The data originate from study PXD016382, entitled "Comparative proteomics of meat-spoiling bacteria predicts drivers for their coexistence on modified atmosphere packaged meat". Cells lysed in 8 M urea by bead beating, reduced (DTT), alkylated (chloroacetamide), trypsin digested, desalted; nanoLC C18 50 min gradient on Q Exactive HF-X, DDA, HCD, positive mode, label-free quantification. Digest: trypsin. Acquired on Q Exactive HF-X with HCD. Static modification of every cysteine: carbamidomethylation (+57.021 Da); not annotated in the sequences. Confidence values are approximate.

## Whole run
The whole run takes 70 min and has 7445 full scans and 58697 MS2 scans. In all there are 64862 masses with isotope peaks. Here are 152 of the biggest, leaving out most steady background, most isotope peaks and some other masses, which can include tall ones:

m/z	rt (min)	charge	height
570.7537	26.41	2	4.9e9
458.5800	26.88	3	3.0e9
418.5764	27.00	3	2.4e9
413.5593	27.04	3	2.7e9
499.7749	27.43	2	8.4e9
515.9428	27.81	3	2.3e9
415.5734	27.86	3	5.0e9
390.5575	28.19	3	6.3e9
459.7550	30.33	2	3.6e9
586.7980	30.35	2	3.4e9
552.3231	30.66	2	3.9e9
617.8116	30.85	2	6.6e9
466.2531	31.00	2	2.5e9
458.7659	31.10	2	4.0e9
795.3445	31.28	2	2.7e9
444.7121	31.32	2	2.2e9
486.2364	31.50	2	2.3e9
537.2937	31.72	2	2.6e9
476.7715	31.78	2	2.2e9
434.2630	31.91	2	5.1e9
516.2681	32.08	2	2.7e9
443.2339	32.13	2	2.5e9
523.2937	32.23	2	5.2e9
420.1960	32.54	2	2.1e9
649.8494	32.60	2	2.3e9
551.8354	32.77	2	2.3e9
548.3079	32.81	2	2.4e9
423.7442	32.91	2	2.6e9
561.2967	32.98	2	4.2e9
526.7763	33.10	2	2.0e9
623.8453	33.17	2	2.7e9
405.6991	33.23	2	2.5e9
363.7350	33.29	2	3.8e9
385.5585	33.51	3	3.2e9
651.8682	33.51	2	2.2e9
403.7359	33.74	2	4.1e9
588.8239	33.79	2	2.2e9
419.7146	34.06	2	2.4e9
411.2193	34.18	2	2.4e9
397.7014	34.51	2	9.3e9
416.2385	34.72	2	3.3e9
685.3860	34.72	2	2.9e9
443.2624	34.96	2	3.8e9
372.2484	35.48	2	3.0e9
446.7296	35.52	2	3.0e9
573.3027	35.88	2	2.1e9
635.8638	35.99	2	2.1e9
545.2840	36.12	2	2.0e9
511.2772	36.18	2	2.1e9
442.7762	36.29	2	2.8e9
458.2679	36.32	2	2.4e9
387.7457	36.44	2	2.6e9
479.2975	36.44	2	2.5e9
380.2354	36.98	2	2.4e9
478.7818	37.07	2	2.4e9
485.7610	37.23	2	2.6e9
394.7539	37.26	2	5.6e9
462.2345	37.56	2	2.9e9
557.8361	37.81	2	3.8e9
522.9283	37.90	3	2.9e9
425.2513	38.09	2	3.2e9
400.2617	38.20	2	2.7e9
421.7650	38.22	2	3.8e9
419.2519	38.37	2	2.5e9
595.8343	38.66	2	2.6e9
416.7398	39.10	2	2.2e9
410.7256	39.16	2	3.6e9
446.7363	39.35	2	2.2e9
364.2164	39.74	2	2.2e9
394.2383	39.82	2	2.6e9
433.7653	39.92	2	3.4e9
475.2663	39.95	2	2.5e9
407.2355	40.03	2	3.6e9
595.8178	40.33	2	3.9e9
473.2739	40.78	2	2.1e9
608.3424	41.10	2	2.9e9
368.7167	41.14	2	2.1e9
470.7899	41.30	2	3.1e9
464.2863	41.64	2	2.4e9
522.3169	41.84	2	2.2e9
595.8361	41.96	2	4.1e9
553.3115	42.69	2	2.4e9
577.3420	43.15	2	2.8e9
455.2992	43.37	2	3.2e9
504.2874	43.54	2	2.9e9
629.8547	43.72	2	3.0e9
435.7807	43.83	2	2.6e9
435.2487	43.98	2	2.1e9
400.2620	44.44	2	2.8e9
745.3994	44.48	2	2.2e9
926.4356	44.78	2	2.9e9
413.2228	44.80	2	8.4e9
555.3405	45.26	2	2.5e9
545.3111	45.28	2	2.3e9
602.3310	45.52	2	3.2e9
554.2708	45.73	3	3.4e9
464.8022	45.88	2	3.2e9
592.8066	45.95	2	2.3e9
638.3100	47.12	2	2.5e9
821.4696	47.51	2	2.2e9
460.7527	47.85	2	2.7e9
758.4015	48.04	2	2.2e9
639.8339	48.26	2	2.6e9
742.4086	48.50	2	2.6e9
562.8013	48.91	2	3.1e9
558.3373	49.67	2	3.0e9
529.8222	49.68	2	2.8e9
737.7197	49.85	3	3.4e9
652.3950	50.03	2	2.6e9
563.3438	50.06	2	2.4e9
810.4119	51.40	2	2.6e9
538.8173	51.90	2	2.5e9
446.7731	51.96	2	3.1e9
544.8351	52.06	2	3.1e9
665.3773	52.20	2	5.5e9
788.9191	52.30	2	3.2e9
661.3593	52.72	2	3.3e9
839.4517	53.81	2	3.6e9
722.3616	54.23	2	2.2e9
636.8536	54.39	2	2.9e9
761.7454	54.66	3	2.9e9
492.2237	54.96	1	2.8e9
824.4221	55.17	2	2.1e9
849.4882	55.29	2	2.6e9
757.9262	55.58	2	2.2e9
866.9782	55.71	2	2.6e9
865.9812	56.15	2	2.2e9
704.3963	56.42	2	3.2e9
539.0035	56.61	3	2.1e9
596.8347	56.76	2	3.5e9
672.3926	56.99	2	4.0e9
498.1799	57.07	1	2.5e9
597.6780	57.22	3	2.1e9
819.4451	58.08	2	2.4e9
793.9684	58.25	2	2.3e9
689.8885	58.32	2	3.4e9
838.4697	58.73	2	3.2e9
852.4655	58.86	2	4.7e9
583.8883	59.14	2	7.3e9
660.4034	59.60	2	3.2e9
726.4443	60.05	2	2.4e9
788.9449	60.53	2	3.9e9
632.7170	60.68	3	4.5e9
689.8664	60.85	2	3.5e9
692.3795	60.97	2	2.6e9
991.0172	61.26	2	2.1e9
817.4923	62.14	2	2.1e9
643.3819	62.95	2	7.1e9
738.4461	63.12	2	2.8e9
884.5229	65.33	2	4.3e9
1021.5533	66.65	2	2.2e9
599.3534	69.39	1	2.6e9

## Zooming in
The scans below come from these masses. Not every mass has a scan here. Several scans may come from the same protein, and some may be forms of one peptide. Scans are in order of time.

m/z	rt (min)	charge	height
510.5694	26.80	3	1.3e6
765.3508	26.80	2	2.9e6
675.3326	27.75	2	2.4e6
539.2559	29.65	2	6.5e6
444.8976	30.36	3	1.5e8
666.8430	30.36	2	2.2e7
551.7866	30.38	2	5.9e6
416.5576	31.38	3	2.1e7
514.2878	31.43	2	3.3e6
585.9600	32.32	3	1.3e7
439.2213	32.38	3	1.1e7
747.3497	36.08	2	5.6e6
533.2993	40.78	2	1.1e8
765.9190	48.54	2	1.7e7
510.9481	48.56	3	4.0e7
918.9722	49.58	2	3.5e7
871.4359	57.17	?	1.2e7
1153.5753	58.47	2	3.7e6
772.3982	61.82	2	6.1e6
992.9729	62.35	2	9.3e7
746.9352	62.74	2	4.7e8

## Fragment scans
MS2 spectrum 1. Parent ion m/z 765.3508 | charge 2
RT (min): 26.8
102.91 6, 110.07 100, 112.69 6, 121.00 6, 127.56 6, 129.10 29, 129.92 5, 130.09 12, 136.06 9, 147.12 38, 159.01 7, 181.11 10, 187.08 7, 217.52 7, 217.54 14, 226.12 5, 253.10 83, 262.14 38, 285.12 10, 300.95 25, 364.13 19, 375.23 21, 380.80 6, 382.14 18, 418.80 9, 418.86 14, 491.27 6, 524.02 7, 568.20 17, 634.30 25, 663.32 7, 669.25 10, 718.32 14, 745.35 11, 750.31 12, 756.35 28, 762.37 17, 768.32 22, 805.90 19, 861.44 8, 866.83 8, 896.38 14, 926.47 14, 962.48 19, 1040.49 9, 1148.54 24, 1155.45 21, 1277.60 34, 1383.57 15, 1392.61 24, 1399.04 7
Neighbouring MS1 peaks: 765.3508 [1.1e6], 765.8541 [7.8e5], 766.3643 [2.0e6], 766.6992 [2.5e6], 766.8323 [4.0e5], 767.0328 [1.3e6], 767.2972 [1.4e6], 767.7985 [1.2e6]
Sequence: HDEGETVQGSDIDK
Confidence: 99%
Annotation: y1+ at 147.12, y2+ at 262.14, y3+ at 375.23, y6+ at 634.30, y7+ at 762.37, y8+ at 861.44, y9+ at 962.48, y11+ at 1148.54, y12+ at 1277.60, y13+ at 1392.61, b2+ at 253.10, b3+ at 382.14, b5+ at 568.20, b6+ at 669.25, b7+ at 768.32, b8+ at 896.38, b11+ at 1155.45, b13+ at 1383.57, y1-H2O+ at 129.10, y1-NH3+ at 130.09, y7-NH3+ at 745.35, b3-H2O+ at 364.13, b7-H2O+ at 750.31, precursor-H2O++ at 756.35, immonium H at 110.07

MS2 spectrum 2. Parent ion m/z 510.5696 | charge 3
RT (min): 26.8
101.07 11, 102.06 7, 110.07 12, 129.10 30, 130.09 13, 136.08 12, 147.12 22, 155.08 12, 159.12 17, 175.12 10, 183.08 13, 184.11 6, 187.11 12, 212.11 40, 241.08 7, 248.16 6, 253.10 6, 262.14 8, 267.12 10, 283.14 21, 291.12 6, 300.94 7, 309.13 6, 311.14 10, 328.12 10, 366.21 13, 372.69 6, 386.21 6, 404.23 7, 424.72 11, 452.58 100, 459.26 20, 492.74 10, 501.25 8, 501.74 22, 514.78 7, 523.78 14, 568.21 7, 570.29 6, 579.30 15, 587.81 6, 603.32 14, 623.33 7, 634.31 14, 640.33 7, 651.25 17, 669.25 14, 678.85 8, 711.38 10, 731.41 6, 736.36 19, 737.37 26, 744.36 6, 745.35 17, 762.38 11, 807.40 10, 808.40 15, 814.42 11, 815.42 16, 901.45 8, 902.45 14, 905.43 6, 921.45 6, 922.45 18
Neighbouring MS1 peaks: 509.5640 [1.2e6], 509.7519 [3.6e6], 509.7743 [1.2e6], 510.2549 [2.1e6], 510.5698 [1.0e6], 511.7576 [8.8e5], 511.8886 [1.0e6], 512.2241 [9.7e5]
Same neutral mass as scan 1, at another charge and at about the same time. Shared peaks include that scan's b2+, b5+, b6+, y1+, y2+, y6+ and y7+.
Sequence: HDEGETVQGSDIDK
Confidence: 90%
Annotation: y1+ at 147.12, y2+ at 262.14, y6+ at 634.31, y7+ at 762.38, b2+ at 253.10, b5+ at 568.21, b6+ at 669.25, y1-H2O+ at 129.10, y1-NH3+ at 130.09, y7-H2O+ at 744.36, y7-NH3+ at 745.35, y7-H2O++ at 372.69, b6-H2O+ at 651.25, immonium Q at 101.07, immonium E at 102.06, immonium H at 110.07

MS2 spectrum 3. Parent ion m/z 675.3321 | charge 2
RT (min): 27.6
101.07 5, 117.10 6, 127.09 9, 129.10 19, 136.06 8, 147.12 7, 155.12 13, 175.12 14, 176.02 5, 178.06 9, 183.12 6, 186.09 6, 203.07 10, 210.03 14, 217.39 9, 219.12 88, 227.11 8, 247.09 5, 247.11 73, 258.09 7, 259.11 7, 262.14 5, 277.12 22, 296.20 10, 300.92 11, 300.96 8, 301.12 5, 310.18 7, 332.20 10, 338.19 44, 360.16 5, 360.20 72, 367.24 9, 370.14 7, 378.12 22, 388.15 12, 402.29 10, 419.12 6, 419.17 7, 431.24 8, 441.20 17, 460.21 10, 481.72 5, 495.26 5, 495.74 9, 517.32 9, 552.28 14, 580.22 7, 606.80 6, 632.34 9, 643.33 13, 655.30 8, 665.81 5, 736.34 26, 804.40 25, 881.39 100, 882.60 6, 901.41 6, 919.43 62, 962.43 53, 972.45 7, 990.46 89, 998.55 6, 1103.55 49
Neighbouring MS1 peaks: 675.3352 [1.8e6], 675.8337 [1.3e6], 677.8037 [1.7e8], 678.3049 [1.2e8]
Sequence: M(ox)VIAN(deam)GDDDKVR
Confidence: 99%
Annotation: y1+ at 175.12, y3+ at 402.29, y4+ at 517.32, y5+ at 632.34, y7+ at 804.40, y8+ at 919.43, y8++ at 460.21, y9+ at 990.46, y9++ at 495.74, y10+ at 1103.55, y10++ at 552.28, b2+ at 247.11, b3+ at 360.20, b4+ at 431.24, y8-H2O+ at 901.41, y9-H2O+ at 972.45, b2-CH4SO+ at 183.12, b3-CH4SO+ at 296.20, b4-CH4SO+ at 367.24, a2+ at 219.12, a3+ at 332.20, precursor-CH4SO++ at 643.33

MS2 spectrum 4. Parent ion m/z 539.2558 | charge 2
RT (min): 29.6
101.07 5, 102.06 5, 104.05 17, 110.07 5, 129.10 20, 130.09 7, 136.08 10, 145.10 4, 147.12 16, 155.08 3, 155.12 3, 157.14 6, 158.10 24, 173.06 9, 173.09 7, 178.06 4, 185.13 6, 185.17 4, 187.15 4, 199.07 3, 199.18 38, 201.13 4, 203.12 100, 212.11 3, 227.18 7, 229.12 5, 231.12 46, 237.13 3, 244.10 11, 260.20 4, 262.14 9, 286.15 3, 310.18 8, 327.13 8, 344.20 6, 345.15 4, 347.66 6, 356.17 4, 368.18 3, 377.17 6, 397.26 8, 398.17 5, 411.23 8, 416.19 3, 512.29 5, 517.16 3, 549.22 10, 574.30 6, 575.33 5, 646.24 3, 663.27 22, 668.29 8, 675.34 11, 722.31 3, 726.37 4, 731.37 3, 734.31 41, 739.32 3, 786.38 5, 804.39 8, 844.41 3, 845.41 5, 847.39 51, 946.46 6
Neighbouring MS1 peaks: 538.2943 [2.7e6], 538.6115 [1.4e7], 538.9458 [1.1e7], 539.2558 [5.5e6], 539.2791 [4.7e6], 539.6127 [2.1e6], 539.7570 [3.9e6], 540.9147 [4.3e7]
Sequence: MVIANGDDDK
Confidence: 99%
Annotation: y1+ at 147.12, y2+ at 262.14, y3+ at 377.17, y5+ at 549.22, y6+ at 663.27, y7+ at 734.31, y8+ at 847.39, y9+ at 946.46, b2+ at 231.12, b3+ at 344.20, y1-H2O+ at 129.10, y1-NH3+ at 130.09, y6-NH3+ at 646.24, a2+ at 203.12, internal IA-CO at 157.14, internal GD at 173.06, internal IA at 185.13, immonium M at 104.05

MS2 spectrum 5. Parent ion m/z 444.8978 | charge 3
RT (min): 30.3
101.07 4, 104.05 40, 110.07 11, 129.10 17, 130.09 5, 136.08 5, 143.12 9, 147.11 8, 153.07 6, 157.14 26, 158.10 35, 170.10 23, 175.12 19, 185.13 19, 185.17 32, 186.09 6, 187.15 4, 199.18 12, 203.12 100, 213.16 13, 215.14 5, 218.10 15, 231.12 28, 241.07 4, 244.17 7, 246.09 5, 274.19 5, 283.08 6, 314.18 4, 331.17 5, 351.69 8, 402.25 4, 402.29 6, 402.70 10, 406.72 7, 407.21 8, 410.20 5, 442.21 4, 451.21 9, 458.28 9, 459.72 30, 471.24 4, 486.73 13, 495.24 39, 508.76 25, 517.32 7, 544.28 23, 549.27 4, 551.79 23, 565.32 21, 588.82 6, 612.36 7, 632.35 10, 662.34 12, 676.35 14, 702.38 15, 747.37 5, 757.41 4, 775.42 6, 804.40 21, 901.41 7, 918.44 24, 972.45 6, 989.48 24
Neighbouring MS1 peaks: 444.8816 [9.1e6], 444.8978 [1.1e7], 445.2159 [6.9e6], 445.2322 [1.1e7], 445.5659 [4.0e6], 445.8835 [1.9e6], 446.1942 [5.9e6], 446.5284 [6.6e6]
Compared with scan 4, the neutral mass is about 255.17 Da heavier. Recurring here: scan 4's b2+. Moved by the same mass: that scan's y1+ to 402.29 (y3+ here), y2+ to 517.32 (y4+ here), y3+ to 632.35 (y5+ here), y5+ to 804.40 (y7+ here), y6+ to 918.44 (y8+ here).
Sequence: MVIANGDDDKVR
Confidence: 99%
Annotation: y1+ at 175.12, y2+ at 274.19, y3+ at 402.29, y4+ at 517.32, y5+ at 632.35, y6+ at 747.37, y7+ at 804.40, y7++ at 402.70, y8+ at 918.44, y8++ at 459.72, y9+ at 989.48, y9++ at 495.24, y10++ at 551.79, b2+ at 231.12, y8-NH3+ at 901.41, y8-NH3++ at 451.21, y9-NH3+ at 972.45, y9-NH3++ at 486.73, a2+ at 203.12, internal IA-CO at 157.14, internal IA at 185.13, internal VI-CO at 185.17, internal AN at 186.09, internal VI at 213.16, immonium M at 104.05

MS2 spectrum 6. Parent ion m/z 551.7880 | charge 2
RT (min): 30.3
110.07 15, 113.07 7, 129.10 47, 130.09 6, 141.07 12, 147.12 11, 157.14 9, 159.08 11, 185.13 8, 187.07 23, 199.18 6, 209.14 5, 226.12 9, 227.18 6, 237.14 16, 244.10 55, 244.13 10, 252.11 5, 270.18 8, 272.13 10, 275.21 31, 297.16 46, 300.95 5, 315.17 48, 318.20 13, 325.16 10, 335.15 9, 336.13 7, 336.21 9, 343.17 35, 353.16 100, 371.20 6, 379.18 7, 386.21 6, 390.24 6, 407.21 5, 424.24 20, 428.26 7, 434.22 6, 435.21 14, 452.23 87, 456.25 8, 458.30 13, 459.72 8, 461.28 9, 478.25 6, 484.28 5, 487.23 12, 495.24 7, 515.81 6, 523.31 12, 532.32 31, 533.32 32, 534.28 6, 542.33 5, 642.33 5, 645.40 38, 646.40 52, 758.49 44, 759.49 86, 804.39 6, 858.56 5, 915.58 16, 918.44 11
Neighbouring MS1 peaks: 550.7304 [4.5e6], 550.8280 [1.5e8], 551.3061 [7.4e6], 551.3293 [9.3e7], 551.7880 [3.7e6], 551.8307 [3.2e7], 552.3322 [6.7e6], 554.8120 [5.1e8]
Sequence: unknown

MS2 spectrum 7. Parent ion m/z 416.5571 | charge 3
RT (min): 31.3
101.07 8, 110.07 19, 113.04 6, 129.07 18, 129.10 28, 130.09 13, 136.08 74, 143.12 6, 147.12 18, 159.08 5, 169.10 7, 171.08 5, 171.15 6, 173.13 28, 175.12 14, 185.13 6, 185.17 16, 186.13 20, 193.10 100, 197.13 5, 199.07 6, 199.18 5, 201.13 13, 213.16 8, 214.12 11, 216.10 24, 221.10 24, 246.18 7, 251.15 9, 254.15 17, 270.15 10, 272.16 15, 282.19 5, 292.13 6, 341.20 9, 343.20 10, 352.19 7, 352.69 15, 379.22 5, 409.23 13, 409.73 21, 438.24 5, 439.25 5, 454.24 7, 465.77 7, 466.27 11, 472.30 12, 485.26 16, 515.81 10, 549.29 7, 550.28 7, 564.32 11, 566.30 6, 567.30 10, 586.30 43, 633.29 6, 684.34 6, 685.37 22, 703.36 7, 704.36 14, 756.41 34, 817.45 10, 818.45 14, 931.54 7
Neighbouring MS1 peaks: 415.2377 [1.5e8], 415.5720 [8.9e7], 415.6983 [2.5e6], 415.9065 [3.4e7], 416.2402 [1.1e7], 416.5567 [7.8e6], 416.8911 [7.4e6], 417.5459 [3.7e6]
Sequence: GYASIAVTGSHGK
Confidence: 99%
Annotation: y1+ at 147.12, y3+ at 341.20, y5+ at 485.26, y6+ at 586.30, y7+ at 685.37, y8+ at 756.41, b2+ at 221.10, b3+ at 292.13, y1-H2O+ at 129.10, y1-NH3+ at 130.09, y2-H2O+ at 186.13, a2+ at 193.10, internal AS at 159.08, internal SI-CO at 173.13, internal IA at 185.13, internal SI at 201.13, internal ASI-H2O at 254.15, internal ASI at 272.16, internal ASIA at 343.20, immonium H at 110.07, immonium Y at 136.08

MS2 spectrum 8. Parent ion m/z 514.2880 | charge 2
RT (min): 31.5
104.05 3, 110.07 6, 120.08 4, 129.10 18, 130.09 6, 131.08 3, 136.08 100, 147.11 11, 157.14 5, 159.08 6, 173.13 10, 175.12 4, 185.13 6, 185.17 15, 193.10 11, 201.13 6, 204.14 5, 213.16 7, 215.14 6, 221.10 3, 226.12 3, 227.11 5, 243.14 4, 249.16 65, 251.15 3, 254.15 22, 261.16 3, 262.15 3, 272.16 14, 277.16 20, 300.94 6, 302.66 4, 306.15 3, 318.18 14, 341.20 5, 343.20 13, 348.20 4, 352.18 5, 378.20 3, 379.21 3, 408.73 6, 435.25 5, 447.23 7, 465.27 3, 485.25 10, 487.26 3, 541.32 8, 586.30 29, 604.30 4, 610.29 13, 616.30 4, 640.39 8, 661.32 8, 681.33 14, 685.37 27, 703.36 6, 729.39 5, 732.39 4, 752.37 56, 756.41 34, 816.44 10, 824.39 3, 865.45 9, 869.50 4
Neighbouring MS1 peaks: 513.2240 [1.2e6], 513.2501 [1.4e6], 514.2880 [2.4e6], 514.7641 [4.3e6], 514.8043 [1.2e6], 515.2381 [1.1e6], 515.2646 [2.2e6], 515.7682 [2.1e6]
Against scan 7, this peptide measures about 220.09 Da lighter. Recurring here: that scan's y1+, y3+, y5+, y6+, y7+ and y8+.
Sequence: ASIAVTGSHGK
Confidence: 99%
Annotation: y1+ at 147.11, y2+ at 204.14, y3+ at 341.20, y5+ at 485.25, y6+ at 586.30, y7+ at 685.37, y8+ at 756.41, y9+ at 869.50, y9++ at 435.25, b2+ at 159.08, b3+ at 272.16, b4+ at 343.20, y1-H2O+ at 129.10, y1-NH3+ at 130.09, b3-H2O+ at 254.15, a2+ at 131.08, immonium H at 110.07

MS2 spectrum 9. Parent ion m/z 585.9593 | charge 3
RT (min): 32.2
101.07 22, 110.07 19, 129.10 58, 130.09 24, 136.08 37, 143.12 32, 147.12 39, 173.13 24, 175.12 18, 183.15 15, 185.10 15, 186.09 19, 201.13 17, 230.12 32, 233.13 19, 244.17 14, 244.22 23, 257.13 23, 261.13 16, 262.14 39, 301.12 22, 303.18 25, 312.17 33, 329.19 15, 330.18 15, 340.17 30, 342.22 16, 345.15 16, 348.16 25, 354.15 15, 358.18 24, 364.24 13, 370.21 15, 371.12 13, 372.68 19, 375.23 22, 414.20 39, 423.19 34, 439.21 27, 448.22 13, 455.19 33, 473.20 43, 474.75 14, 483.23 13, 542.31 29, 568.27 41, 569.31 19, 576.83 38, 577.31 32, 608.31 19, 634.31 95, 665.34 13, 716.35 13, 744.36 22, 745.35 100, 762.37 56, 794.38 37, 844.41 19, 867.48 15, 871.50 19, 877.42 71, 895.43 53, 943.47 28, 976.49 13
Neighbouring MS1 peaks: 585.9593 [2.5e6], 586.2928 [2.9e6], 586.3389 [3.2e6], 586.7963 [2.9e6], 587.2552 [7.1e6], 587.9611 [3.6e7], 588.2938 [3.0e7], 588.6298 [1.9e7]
Against scan 1, this peptide measures about 226.17 Da heavier. The peaks in common include scan 1's y1+, y2+, y3+, y6+ and y7+. Moved by the same mass: that scan's b3+ to 608.31 (b5+ here), b5+ to 794.38 (b7+ here), b6+ to 895.43 (b8+ here).
Sequence: ILHDEGETVQGSDIDK
Confidence: 99%
Annotation: y1+ at 147.12, y2+ at 262.14, y3+ at 375.23, y6+ at 634.31, y7+ at 762.37, b3+ at 364.24, b5+ at 608.31, b6+ at 665.34, b7+ at 794.38, b8+ at 895.43, b8++ at 448.22, y1-H2O+ at 129.10, y1-NH3+ at 130.09, y7-H2O+ at 744.36, y7-NH3+ at 745.35, y7-H2O++ at 372.68, b8-H2O+ at 877.42, b8-H2O++ at 439.21, b9-H2O+ at 976.49, internal TV-CO at 173.13, internal QG at 186.09, internal TV at 201.13, immonium Q at 101.07, immonium H at 110.07

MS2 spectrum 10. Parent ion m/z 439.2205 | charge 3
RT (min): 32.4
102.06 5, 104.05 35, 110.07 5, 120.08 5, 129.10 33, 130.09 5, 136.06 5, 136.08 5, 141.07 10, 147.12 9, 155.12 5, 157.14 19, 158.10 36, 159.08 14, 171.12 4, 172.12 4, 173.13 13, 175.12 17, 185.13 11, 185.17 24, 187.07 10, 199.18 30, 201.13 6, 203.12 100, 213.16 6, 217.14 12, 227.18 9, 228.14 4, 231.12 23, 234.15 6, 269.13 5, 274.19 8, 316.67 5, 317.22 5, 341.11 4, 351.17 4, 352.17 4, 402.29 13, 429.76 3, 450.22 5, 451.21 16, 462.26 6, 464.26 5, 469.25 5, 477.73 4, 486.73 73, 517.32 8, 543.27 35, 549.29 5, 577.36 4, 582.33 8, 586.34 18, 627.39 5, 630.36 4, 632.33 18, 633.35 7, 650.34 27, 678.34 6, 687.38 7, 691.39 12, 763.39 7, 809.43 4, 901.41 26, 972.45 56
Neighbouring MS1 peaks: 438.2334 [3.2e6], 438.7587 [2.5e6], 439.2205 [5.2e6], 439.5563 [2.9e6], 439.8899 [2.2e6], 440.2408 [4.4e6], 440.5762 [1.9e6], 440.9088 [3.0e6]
Compared with scan 5, this peptide measures about 17.03 Da lighter. The peaks in common include that scan's b2+, y1+, y2+ and y3+. Moved by the same mass, divided by the ion's charge: scan 5's y8+ to 901.41, y8++ to 451.21, y9+ to 972.45, y9++ to 486.73, y10++ to 543.27.
Sequence: MVIAN(-nh3)GDDDKVR
Confidence: 70%
Lower-ranked matches: other (prob. 30%)
Annotation: y1+ at 175.12, y2+ at 274.19, y3+ at 402.29, y8+ at 901.41, y8++ at 451.21, y9+ at 972.45, y9++ at 486.73, y10++ at 543.27, b2+ at 231.12, y9-H2O++ at 477.73, a2+ at 203.12, internal IA-CO at 157.14, internal IA at 185.13, internal VI-CO at 185.17, internal VI at 213.16, internal AN(-nh3)GD at 341.11, immonium M at 104.05

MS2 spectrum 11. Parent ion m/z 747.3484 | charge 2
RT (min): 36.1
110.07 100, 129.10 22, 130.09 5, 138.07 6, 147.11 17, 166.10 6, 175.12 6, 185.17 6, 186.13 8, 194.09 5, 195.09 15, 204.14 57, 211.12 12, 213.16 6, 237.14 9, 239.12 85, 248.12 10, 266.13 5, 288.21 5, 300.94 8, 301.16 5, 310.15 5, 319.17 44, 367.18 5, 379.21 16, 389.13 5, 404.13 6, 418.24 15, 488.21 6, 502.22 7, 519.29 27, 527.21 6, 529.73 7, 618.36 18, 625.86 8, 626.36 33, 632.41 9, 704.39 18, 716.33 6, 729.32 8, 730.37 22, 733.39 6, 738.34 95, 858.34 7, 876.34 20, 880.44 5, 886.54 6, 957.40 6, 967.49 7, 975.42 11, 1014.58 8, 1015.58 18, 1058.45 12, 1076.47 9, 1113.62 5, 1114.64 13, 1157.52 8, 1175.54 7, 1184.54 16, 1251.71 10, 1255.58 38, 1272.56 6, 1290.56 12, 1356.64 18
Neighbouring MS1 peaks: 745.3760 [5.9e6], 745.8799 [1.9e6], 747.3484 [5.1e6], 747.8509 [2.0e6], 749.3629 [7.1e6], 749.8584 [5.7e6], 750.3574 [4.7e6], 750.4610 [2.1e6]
Sequence: HTAGCSFDVTVDGK
Confidence: 99%
Annotation: y1+ at 147.11, y2+ at 204.14, y3+ at 319.17, y4+ at 418.24, y5+ at 519.29, y6+ at 618.36, y7+ at 733.39, y8+ at 880.44, y9+ at 967.49, y11+ at 1184.54, y12+ at 1255.58, y13+ at 1356.64, b2+ at 239.12, b3+ at 310.15, b4+ at 367.18, b5+ at 527.21, b8+ at 876.34, b9+ at 975.42, b9++ at 488.21, b10+ at 1076.47, b11+ at 1175.54, b12+ at 1290.56, y1-H2O+ at 129.10, y1-NH3+ at 130.09, y2-H2O+ at 186.13, y3-H2O+ at 301.16, b8-H2O+ at 858.34, b9-H2O+ at 957.40, b10-H2O+ at 1058.45, b10-H2O++ at 529.73, b11-H2O+ at 1157.52, b12-H2O+ at 1272.56, a2+ at 211.12, precursor-H2O++ at 738.34, immonium H at 110.07

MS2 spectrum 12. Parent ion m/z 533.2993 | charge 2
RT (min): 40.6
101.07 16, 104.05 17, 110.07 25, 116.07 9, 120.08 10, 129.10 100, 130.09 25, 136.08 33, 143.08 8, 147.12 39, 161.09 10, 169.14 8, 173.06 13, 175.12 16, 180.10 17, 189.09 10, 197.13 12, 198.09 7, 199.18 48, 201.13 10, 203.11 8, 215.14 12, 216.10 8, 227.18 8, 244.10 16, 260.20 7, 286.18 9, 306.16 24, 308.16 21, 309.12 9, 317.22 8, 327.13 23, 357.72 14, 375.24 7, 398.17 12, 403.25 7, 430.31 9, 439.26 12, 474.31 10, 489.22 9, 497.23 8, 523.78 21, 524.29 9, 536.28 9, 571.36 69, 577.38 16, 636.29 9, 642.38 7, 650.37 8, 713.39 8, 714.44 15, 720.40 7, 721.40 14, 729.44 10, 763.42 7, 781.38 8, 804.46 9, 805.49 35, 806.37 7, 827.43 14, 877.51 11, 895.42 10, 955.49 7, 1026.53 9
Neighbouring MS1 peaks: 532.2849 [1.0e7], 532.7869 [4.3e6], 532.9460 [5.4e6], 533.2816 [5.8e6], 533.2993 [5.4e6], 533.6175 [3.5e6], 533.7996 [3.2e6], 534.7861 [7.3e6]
Sequence: STYHFIGIK
Confidence: 99%
Annotation: y1+ at 147.12, y2+ at 260.20, y3+ at 317.22, y4+ at 430.31, y5+ at 577.38, y6+ at 714.44, y6++ at 357.72, y7+ at 877.51, y7++ at 439.26, b2+ at 189.09, b4+ at 489.22, b5+ at 636.29, y1-H2O+ at 129.10, y1-NH3+ at 130.09, a2+ at 161.09, precursor-H2O++ at 524.29, immonium H at 110.07, immonium F at 120.08, immonium Y at 136.08
Likely interfering peptide: IIDGATAQNAMNHIK (3+, m/z 532.95): b2+ at 227.18, y6+ at 713.39, y7+ at 827.43, b10+ at 955.49, y9+ at 1026.53

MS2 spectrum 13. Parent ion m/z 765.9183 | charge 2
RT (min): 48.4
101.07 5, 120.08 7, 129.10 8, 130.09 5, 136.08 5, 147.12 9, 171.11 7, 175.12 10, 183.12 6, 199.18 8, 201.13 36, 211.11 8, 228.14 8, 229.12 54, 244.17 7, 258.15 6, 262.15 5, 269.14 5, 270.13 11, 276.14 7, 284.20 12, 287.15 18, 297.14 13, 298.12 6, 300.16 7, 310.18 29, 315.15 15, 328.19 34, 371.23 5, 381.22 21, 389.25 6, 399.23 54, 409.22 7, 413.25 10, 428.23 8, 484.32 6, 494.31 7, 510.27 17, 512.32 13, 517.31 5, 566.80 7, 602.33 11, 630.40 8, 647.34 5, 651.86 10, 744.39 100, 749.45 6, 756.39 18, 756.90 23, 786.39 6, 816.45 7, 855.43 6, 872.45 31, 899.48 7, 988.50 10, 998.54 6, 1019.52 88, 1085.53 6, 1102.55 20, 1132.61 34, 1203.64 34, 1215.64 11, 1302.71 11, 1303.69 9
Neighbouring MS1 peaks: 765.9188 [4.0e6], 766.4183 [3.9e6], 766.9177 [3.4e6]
Sequence: EVVAIFQPHTFSR
Confidence: 99%
Annotation: y1+ at 175.12, y2+ at 262.15, y3+ at 409.22, y4+ at 510.27, y5+ at 647.34, y6+ at 744.39, y7+ at 872.45, y8+ at 1019.52, y9+ at 1132.61, y9++ at 566.80, y10+ at 1203.64, y10++ at 602.33, y11+ at 1302.71, y11++ at 651.86, b2+ at 229.12, b3+ at 328.19, b4+ at 399.23, b5+ at 512.32, y7-NH3+ at 855.43, b2-H2O+ at 211.11, b3-H2O+ at 310.18, b4-H2O+ at 381.22, b5-H2O+ at 494.31, a2+ at 201.13, a4+ at 371.23, a5+ at 484.32, internal VA at 171.11, internal FQ at 276.14, internal VAI at 284.20, immonium Q at 101.07, immonium F at 120.08

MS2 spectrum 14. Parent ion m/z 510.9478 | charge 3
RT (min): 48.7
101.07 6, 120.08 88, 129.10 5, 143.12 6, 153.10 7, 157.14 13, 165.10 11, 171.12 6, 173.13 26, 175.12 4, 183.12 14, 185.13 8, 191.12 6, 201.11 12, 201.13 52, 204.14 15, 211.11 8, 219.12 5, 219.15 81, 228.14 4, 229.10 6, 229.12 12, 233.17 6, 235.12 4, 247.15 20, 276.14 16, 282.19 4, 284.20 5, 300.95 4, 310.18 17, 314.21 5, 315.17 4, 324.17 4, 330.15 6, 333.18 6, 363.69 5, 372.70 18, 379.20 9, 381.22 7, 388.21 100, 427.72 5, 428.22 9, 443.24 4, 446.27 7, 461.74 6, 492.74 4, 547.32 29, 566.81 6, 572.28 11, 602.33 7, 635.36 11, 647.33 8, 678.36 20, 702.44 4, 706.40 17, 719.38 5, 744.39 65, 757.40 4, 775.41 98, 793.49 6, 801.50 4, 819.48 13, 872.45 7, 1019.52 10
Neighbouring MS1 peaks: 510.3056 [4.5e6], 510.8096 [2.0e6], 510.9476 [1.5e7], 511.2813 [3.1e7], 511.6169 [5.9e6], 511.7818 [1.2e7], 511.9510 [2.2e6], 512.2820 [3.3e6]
The same neutral mass as scan 13, at another charge and at about the same time. Recurring here: scan 13's b2+, y1+, y5+, y6+, y7+, y8+, y9++ and y10++.
Sequence: EVVAIFQPHTFSR
Confidence: 99%
Annotation: y1+ at 175.12, y5+ at 647.33, y5++ at 324.17, y6+ at 744.39, y6++ at 372.70, y7+ at 872.45, y8+ at 1019.52, y9++ at 566.81, y10++ at 602.33, b2+ at 229.12, y5-H2O++ at 315.17, y6-H2O++ at 363.69, y7-H2O++ at 427.72, y7-NH3++ at 428.22, b2-H2O+ at 211.11, b3-H2O+ at 310.18, b4-H2O+ at 381.22, a2+ at 201.13, internal VAI at 284.20, immonium Q at 101.07, immonium F at 120.08
Likely interfering peptide: VFPMTLEGK (2+, m/z 511.28): y2+ at 204.14, b2+ at 247.15, y3+ at 333.18, y4+ at 446.27, y5+ at 547.32, y6+ at 678.36, y7+ at 775.41

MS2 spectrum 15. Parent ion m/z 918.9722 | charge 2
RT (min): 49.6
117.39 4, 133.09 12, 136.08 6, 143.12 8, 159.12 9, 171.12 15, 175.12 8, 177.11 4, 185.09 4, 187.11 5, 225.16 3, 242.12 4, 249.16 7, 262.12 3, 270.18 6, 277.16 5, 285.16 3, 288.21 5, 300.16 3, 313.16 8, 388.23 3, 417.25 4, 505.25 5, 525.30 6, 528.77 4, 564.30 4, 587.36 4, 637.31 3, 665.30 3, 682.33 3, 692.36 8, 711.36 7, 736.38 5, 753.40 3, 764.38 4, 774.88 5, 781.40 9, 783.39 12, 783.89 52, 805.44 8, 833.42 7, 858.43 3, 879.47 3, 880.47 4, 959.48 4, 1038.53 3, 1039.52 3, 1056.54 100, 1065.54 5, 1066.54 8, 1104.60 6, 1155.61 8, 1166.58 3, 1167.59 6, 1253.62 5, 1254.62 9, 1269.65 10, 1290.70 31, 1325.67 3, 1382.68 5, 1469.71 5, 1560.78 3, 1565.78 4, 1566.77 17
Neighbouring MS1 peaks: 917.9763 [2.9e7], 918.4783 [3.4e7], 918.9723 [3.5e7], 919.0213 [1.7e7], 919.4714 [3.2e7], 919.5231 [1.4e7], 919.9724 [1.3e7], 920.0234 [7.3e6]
Sequence: LYGSFNVPTFGEHNVR
Confidence: 99%
Annotation: y1+ at 175.12, y3+ at 388.23, y4+ at 525.30, y6+ at 711.36, y7+ at 858.43, y8+ at 959.48, y9+ at 1056.54, y9++ at 528.77, y10+ at 1155.61, y11+ at 1269.65, y14+ at 1560.78, b2+ at 277.16, b6+ at 682.33, b7+ at 781.40, y5-NH3+ at 637.31, y9-H2O+ at 1038.53, y9-NH3+ at 1039.52, b6-NH3+ at 665.30, b7-NH3+ at 764.38, a2+ at 249.16, a7+ at 753.40, immonium Y at 136.08
Likely interfering peptide: GIVPSGASTGEYEAVELR (2+, m/z 917.98): b2+ at 171.12, b3+ at 270.18, y2+ at 288.21, y3+ at 417.25, y5+ at 587.36, y7+ at 879.47, y9+ at 1065.54, y10+ at 1166.58, y11+ at 1253.62

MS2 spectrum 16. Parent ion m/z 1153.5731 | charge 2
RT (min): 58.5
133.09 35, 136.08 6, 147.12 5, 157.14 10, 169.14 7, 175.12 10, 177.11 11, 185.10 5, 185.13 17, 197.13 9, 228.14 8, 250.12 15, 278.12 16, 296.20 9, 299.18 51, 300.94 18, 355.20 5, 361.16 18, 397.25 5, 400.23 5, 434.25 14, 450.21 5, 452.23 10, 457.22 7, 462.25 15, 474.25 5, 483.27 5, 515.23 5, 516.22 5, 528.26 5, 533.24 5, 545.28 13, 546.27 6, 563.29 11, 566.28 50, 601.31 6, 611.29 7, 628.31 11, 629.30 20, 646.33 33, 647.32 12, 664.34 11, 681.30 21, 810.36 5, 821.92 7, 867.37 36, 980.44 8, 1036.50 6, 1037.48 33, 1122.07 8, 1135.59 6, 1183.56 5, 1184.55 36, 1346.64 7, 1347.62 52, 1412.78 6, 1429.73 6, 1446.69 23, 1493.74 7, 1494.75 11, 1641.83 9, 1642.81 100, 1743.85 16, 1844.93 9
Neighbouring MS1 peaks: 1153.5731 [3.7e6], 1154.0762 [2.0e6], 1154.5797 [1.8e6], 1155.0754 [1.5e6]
Sequence: ALNYTTPVVYFGIGEN(deam)NNYR
Confidence: 95%
Annotation: y1+ at 175.12, y3+ at 452.23, y4+ at 566.28, y5+ at 681.30, y7+ at 867.37, y9+ at 1037.48, y10+ at 1184.55, y11+ at 1347.62, y12+ at 1446.69, y14+ at 1642.81, y14++ at 821.92, y15+ at 1743.85, b2+ at 185.13, b3+ at 299.18, b5+ at 563.29, b6+ at 664.34, b5-H2O+ at 545.28, b6-H2O+ at 646.33, a2+ at 157.14, internal PV-CO at 169.14, internal PV at 197.13, internal LN at 228.14, internal NY-CO at 250.12, internal NY at 278.12, internal PVV at 296.20, internal TPVV at 397.25, immonium Y at 136.08

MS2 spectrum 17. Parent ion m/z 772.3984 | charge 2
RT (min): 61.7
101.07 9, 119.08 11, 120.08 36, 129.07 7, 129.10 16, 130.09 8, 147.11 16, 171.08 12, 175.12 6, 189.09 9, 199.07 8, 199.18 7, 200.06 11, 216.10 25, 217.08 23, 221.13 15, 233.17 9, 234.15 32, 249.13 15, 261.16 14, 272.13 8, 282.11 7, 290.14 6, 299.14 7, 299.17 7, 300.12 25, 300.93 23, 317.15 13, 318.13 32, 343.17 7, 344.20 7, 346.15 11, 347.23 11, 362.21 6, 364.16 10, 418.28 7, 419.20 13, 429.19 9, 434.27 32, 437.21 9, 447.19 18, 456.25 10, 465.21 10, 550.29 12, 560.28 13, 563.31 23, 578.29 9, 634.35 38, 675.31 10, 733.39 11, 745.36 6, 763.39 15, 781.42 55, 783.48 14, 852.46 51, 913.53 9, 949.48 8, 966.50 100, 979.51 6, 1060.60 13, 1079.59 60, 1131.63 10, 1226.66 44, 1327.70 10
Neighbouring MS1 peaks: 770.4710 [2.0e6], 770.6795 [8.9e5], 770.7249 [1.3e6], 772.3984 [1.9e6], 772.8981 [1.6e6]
Sequence: TN(deam)TFLNAFAESLSK
Confidence: 85%
Lower-ranked matches: other (prob. 15%)
Annotation: y1+ at 147.11, y2+ at 234.15, y3+ at 347.23, y4+ at 434.27, y5+ at 563.31, y6+ at 634.35, y7+ at 781.42, y8+ at 852.46, y9+ at 966.50, y10+ at 1079.59, y11+ at 1226.66, y12+ at 1327.70, b2+ at 217.08, b3+ at 318.13, b4+ at 465.21, b5+ at 578.29, y1-H2O+ at 129.10, y1-NH3+ at 130.09, y9-NH3+ at 949.48, b2-H2O+ at 199.07, b2-NH3+ at 200.06, b3-H2O+ at 300.12, b4-H2O+ at 447.19, b5-H2O+ at 560.28, b6-NH3+ at 675.31, b7-H2O+ at 745.36, a2+ at 189.09, a3+ at 290.14, a4+ at 437.21, a5+ at 550.29, precursor-H2O++ at 763.39, internal TF-CO at 221.13, internal FL-CO at 233.17, internal TF at 249.13, internal FL at 261.16, internal LNA at 299.17, internal TFL-H2O at 344.20, internal N(deam)TF-H2O at 346.15, internal TFL at 362.21, internal N(deam)TF at 364.16, internal AFAE at 419.20, immonium F at 120.08

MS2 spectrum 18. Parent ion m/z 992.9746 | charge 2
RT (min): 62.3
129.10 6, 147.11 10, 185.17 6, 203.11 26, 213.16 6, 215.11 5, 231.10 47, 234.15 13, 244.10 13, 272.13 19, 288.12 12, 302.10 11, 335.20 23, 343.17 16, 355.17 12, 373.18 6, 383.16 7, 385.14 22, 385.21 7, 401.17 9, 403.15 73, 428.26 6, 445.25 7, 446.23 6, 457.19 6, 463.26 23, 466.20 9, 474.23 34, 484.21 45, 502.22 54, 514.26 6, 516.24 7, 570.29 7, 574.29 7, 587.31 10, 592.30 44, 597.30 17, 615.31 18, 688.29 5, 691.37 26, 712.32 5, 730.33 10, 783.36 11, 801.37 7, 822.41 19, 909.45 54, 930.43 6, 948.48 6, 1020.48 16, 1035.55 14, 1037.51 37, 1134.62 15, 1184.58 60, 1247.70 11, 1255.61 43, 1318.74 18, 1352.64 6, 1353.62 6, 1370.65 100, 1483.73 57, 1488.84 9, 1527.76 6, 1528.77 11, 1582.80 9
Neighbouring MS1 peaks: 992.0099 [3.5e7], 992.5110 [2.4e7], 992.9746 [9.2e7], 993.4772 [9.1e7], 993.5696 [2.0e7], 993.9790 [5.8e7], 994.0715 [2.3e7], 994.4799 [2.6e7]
Sequence: TEGDVIDAFQSMVEQTSK
Confidence: 99%
Annotation: y1+ at 147.11, y2+ at 234.15, y3+ at 335.20, y4+ at 463.26, y5+ at 592.30, y6+ at 691.37, y7+ at 822.41, y8+ at 909.45, y9+ at 1037.51, y10+ at 1184.58, y11+ at 1255.61, y12+ at 1370.65, y13+ at 1483.73, y14+ at 1582.80, b2+ at 231.10, b3+ at 288.12, b4+ at 403.15, b5+ at 502.22, b6+ at 615.31, b7+ at 730.33, b8+ at 801.37, y1-H2O+ at 129.10, y4-H2O+ at 445.25, y4-NH3+ at 446.23, y5-H2O+ at 574.29, y9-NH3+ at 1020.48, y12-H2O+ at 1352.64, y12-NH3+ at 1353.62, b4-H2O+ at 385.14, b5-H2O+ at 484.21, b6-H2O+ at 597.30, b7-H2O+ at 712.32, b8-H2O+ at 783.36, b9-H2O+ at 930.43, a2+ at 203.11, a5+ at 474.23, a6+ at 587.31, internal VI-CO at 185.17, internal VI at 213.16, internal DV at 215.11, internal GDV at 272.13, internal EGD at 302.10, internal GDVI at 385.21, internal EGDV at 401.17

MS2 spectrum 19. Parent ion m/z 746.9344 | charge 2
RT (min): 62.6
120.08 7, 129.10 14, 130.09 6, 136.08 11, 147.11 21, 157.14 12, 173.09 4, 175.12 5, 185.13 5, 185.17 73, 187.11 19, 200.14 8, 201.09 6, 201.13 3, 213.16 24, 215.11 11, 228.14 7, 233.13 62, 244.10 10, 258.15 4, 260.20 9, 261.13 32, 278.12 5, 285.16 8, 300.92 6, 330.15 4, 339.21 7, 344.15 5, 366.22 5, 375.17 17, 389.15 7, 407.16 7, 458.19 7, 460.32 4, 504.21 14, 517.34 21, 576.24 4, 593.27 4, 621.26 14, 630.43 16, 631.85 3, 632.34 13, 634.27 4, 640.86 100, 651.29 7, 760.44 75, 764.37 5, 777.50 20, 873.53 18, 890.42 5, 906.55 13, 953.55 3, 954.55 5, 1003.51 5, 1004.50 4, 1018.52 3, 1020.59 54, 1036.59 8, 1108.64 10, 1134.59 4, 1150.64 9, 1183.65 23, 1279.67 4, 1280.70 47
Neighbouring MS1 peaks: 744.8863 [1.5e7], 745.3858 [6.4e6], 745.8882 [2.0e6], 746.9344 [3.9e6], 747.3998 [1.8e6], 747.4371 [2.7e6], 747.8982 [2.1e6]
Sequence: VIPYNEFLGSLIK
Confidence: 99%
Annotation: y1+ at 147.11, y2+ at 260.20, y4+ at 460.32, y5+ at 517.34, y6+ at 630.43, y7+ at 777.50, y8+ at 906.55, y9+ at 1020.59, y10+ at 1183.65, y11+ at 1280.70, y11++ at 640.86, b2+ at 213.16, y1-H2O+ at 129.10, y1-NH3+ at 130.09, y11-H2O++ at 631.85, y11-NH3++ at 632.34, a2+ at 185.17, internal SL at 201.13, internal PY-CO at 233.13, internal NE at 244.10, internal LGS at 258.15, internal PY at 261.13, internal YN at 278.12, internal PYN at 375.17, internal YNE-H2O at 389.15, internal YNE at 407.16, internal PYNE at 504.21, internal PYNEFL at 764.37, immonium F at 120.08, immonium Y at 136.08
Likely interfering peptide: DVENYIPFEVLR (2+, m/z 747.40): y1+ at 175.12, b2+ at 215.11, b3+ at 344.15, b4+ at 458.19, b5+ at 621.26, y6+ at 760.44, y7+ at 873.53, y8+ at 1036.59, y9+ at 1150.64

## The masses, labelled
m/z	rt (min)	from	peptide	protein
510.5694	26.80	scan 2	HDEGETVQGSDIDK	murC
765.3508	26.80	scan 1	HDEGETVQGSDIDK	murC
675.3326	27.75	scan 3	M(ox)VIAN(deam)GDDDKVR	murC
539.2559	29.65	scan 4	MVIANGDDDK	murC
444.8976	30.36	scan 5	MVIANGDDDKVR	murC
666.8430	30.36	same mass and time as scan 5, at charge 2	MVIANGDDDKVR	murC
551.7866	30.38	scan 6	unknown	-
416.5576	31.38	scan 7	GYASIAVTGSHGK	murC
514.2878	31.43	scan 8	ASIAVTGSHGK	murC
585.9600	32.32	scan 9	ILHDEGETVQGSDIDK	murC
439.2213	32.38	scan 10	MVIAN(-nh3)GDDDKVR (uncertain)	murC, if the peptide is right
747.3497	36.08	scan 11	HTAGCSFDVTVDGK	murC
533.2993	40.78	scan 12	STYHFIGIK	murC
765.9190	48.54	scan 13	EVVAIFQPHTFSR	murC
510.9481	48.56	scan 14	EVVAIFQPHTFSR	murC
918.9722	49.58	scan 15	LYGSFNVPTFGEHNVR	murC
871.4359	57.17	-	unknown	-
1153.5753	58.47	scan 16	ALNYTTPVVYFGIGEN(deam)NNYR	murC
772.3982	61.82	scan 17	TN(deam)TFLNAFAESLSK	murC
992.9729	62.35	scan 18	TEGDVIDAFQSMVEQTSK	murC
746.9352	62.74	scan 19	VIPYNEFLGSLIK	murC

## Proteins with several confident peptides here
- Scans 1, 2, 3, 4, 5, 7, 8, 9, 11, 12, 13, 14, 15, 16, 17, 18 and 19: 14 peptides of UDP-N-acetylmuramate--L-alanine ligase (murC, A0A1D2KZZ0). These scans cover residues 2-10, 20-35, 87-112, 181-230, 237-266 and 335-361 of its 435 residues. Scan 10 may belong here too.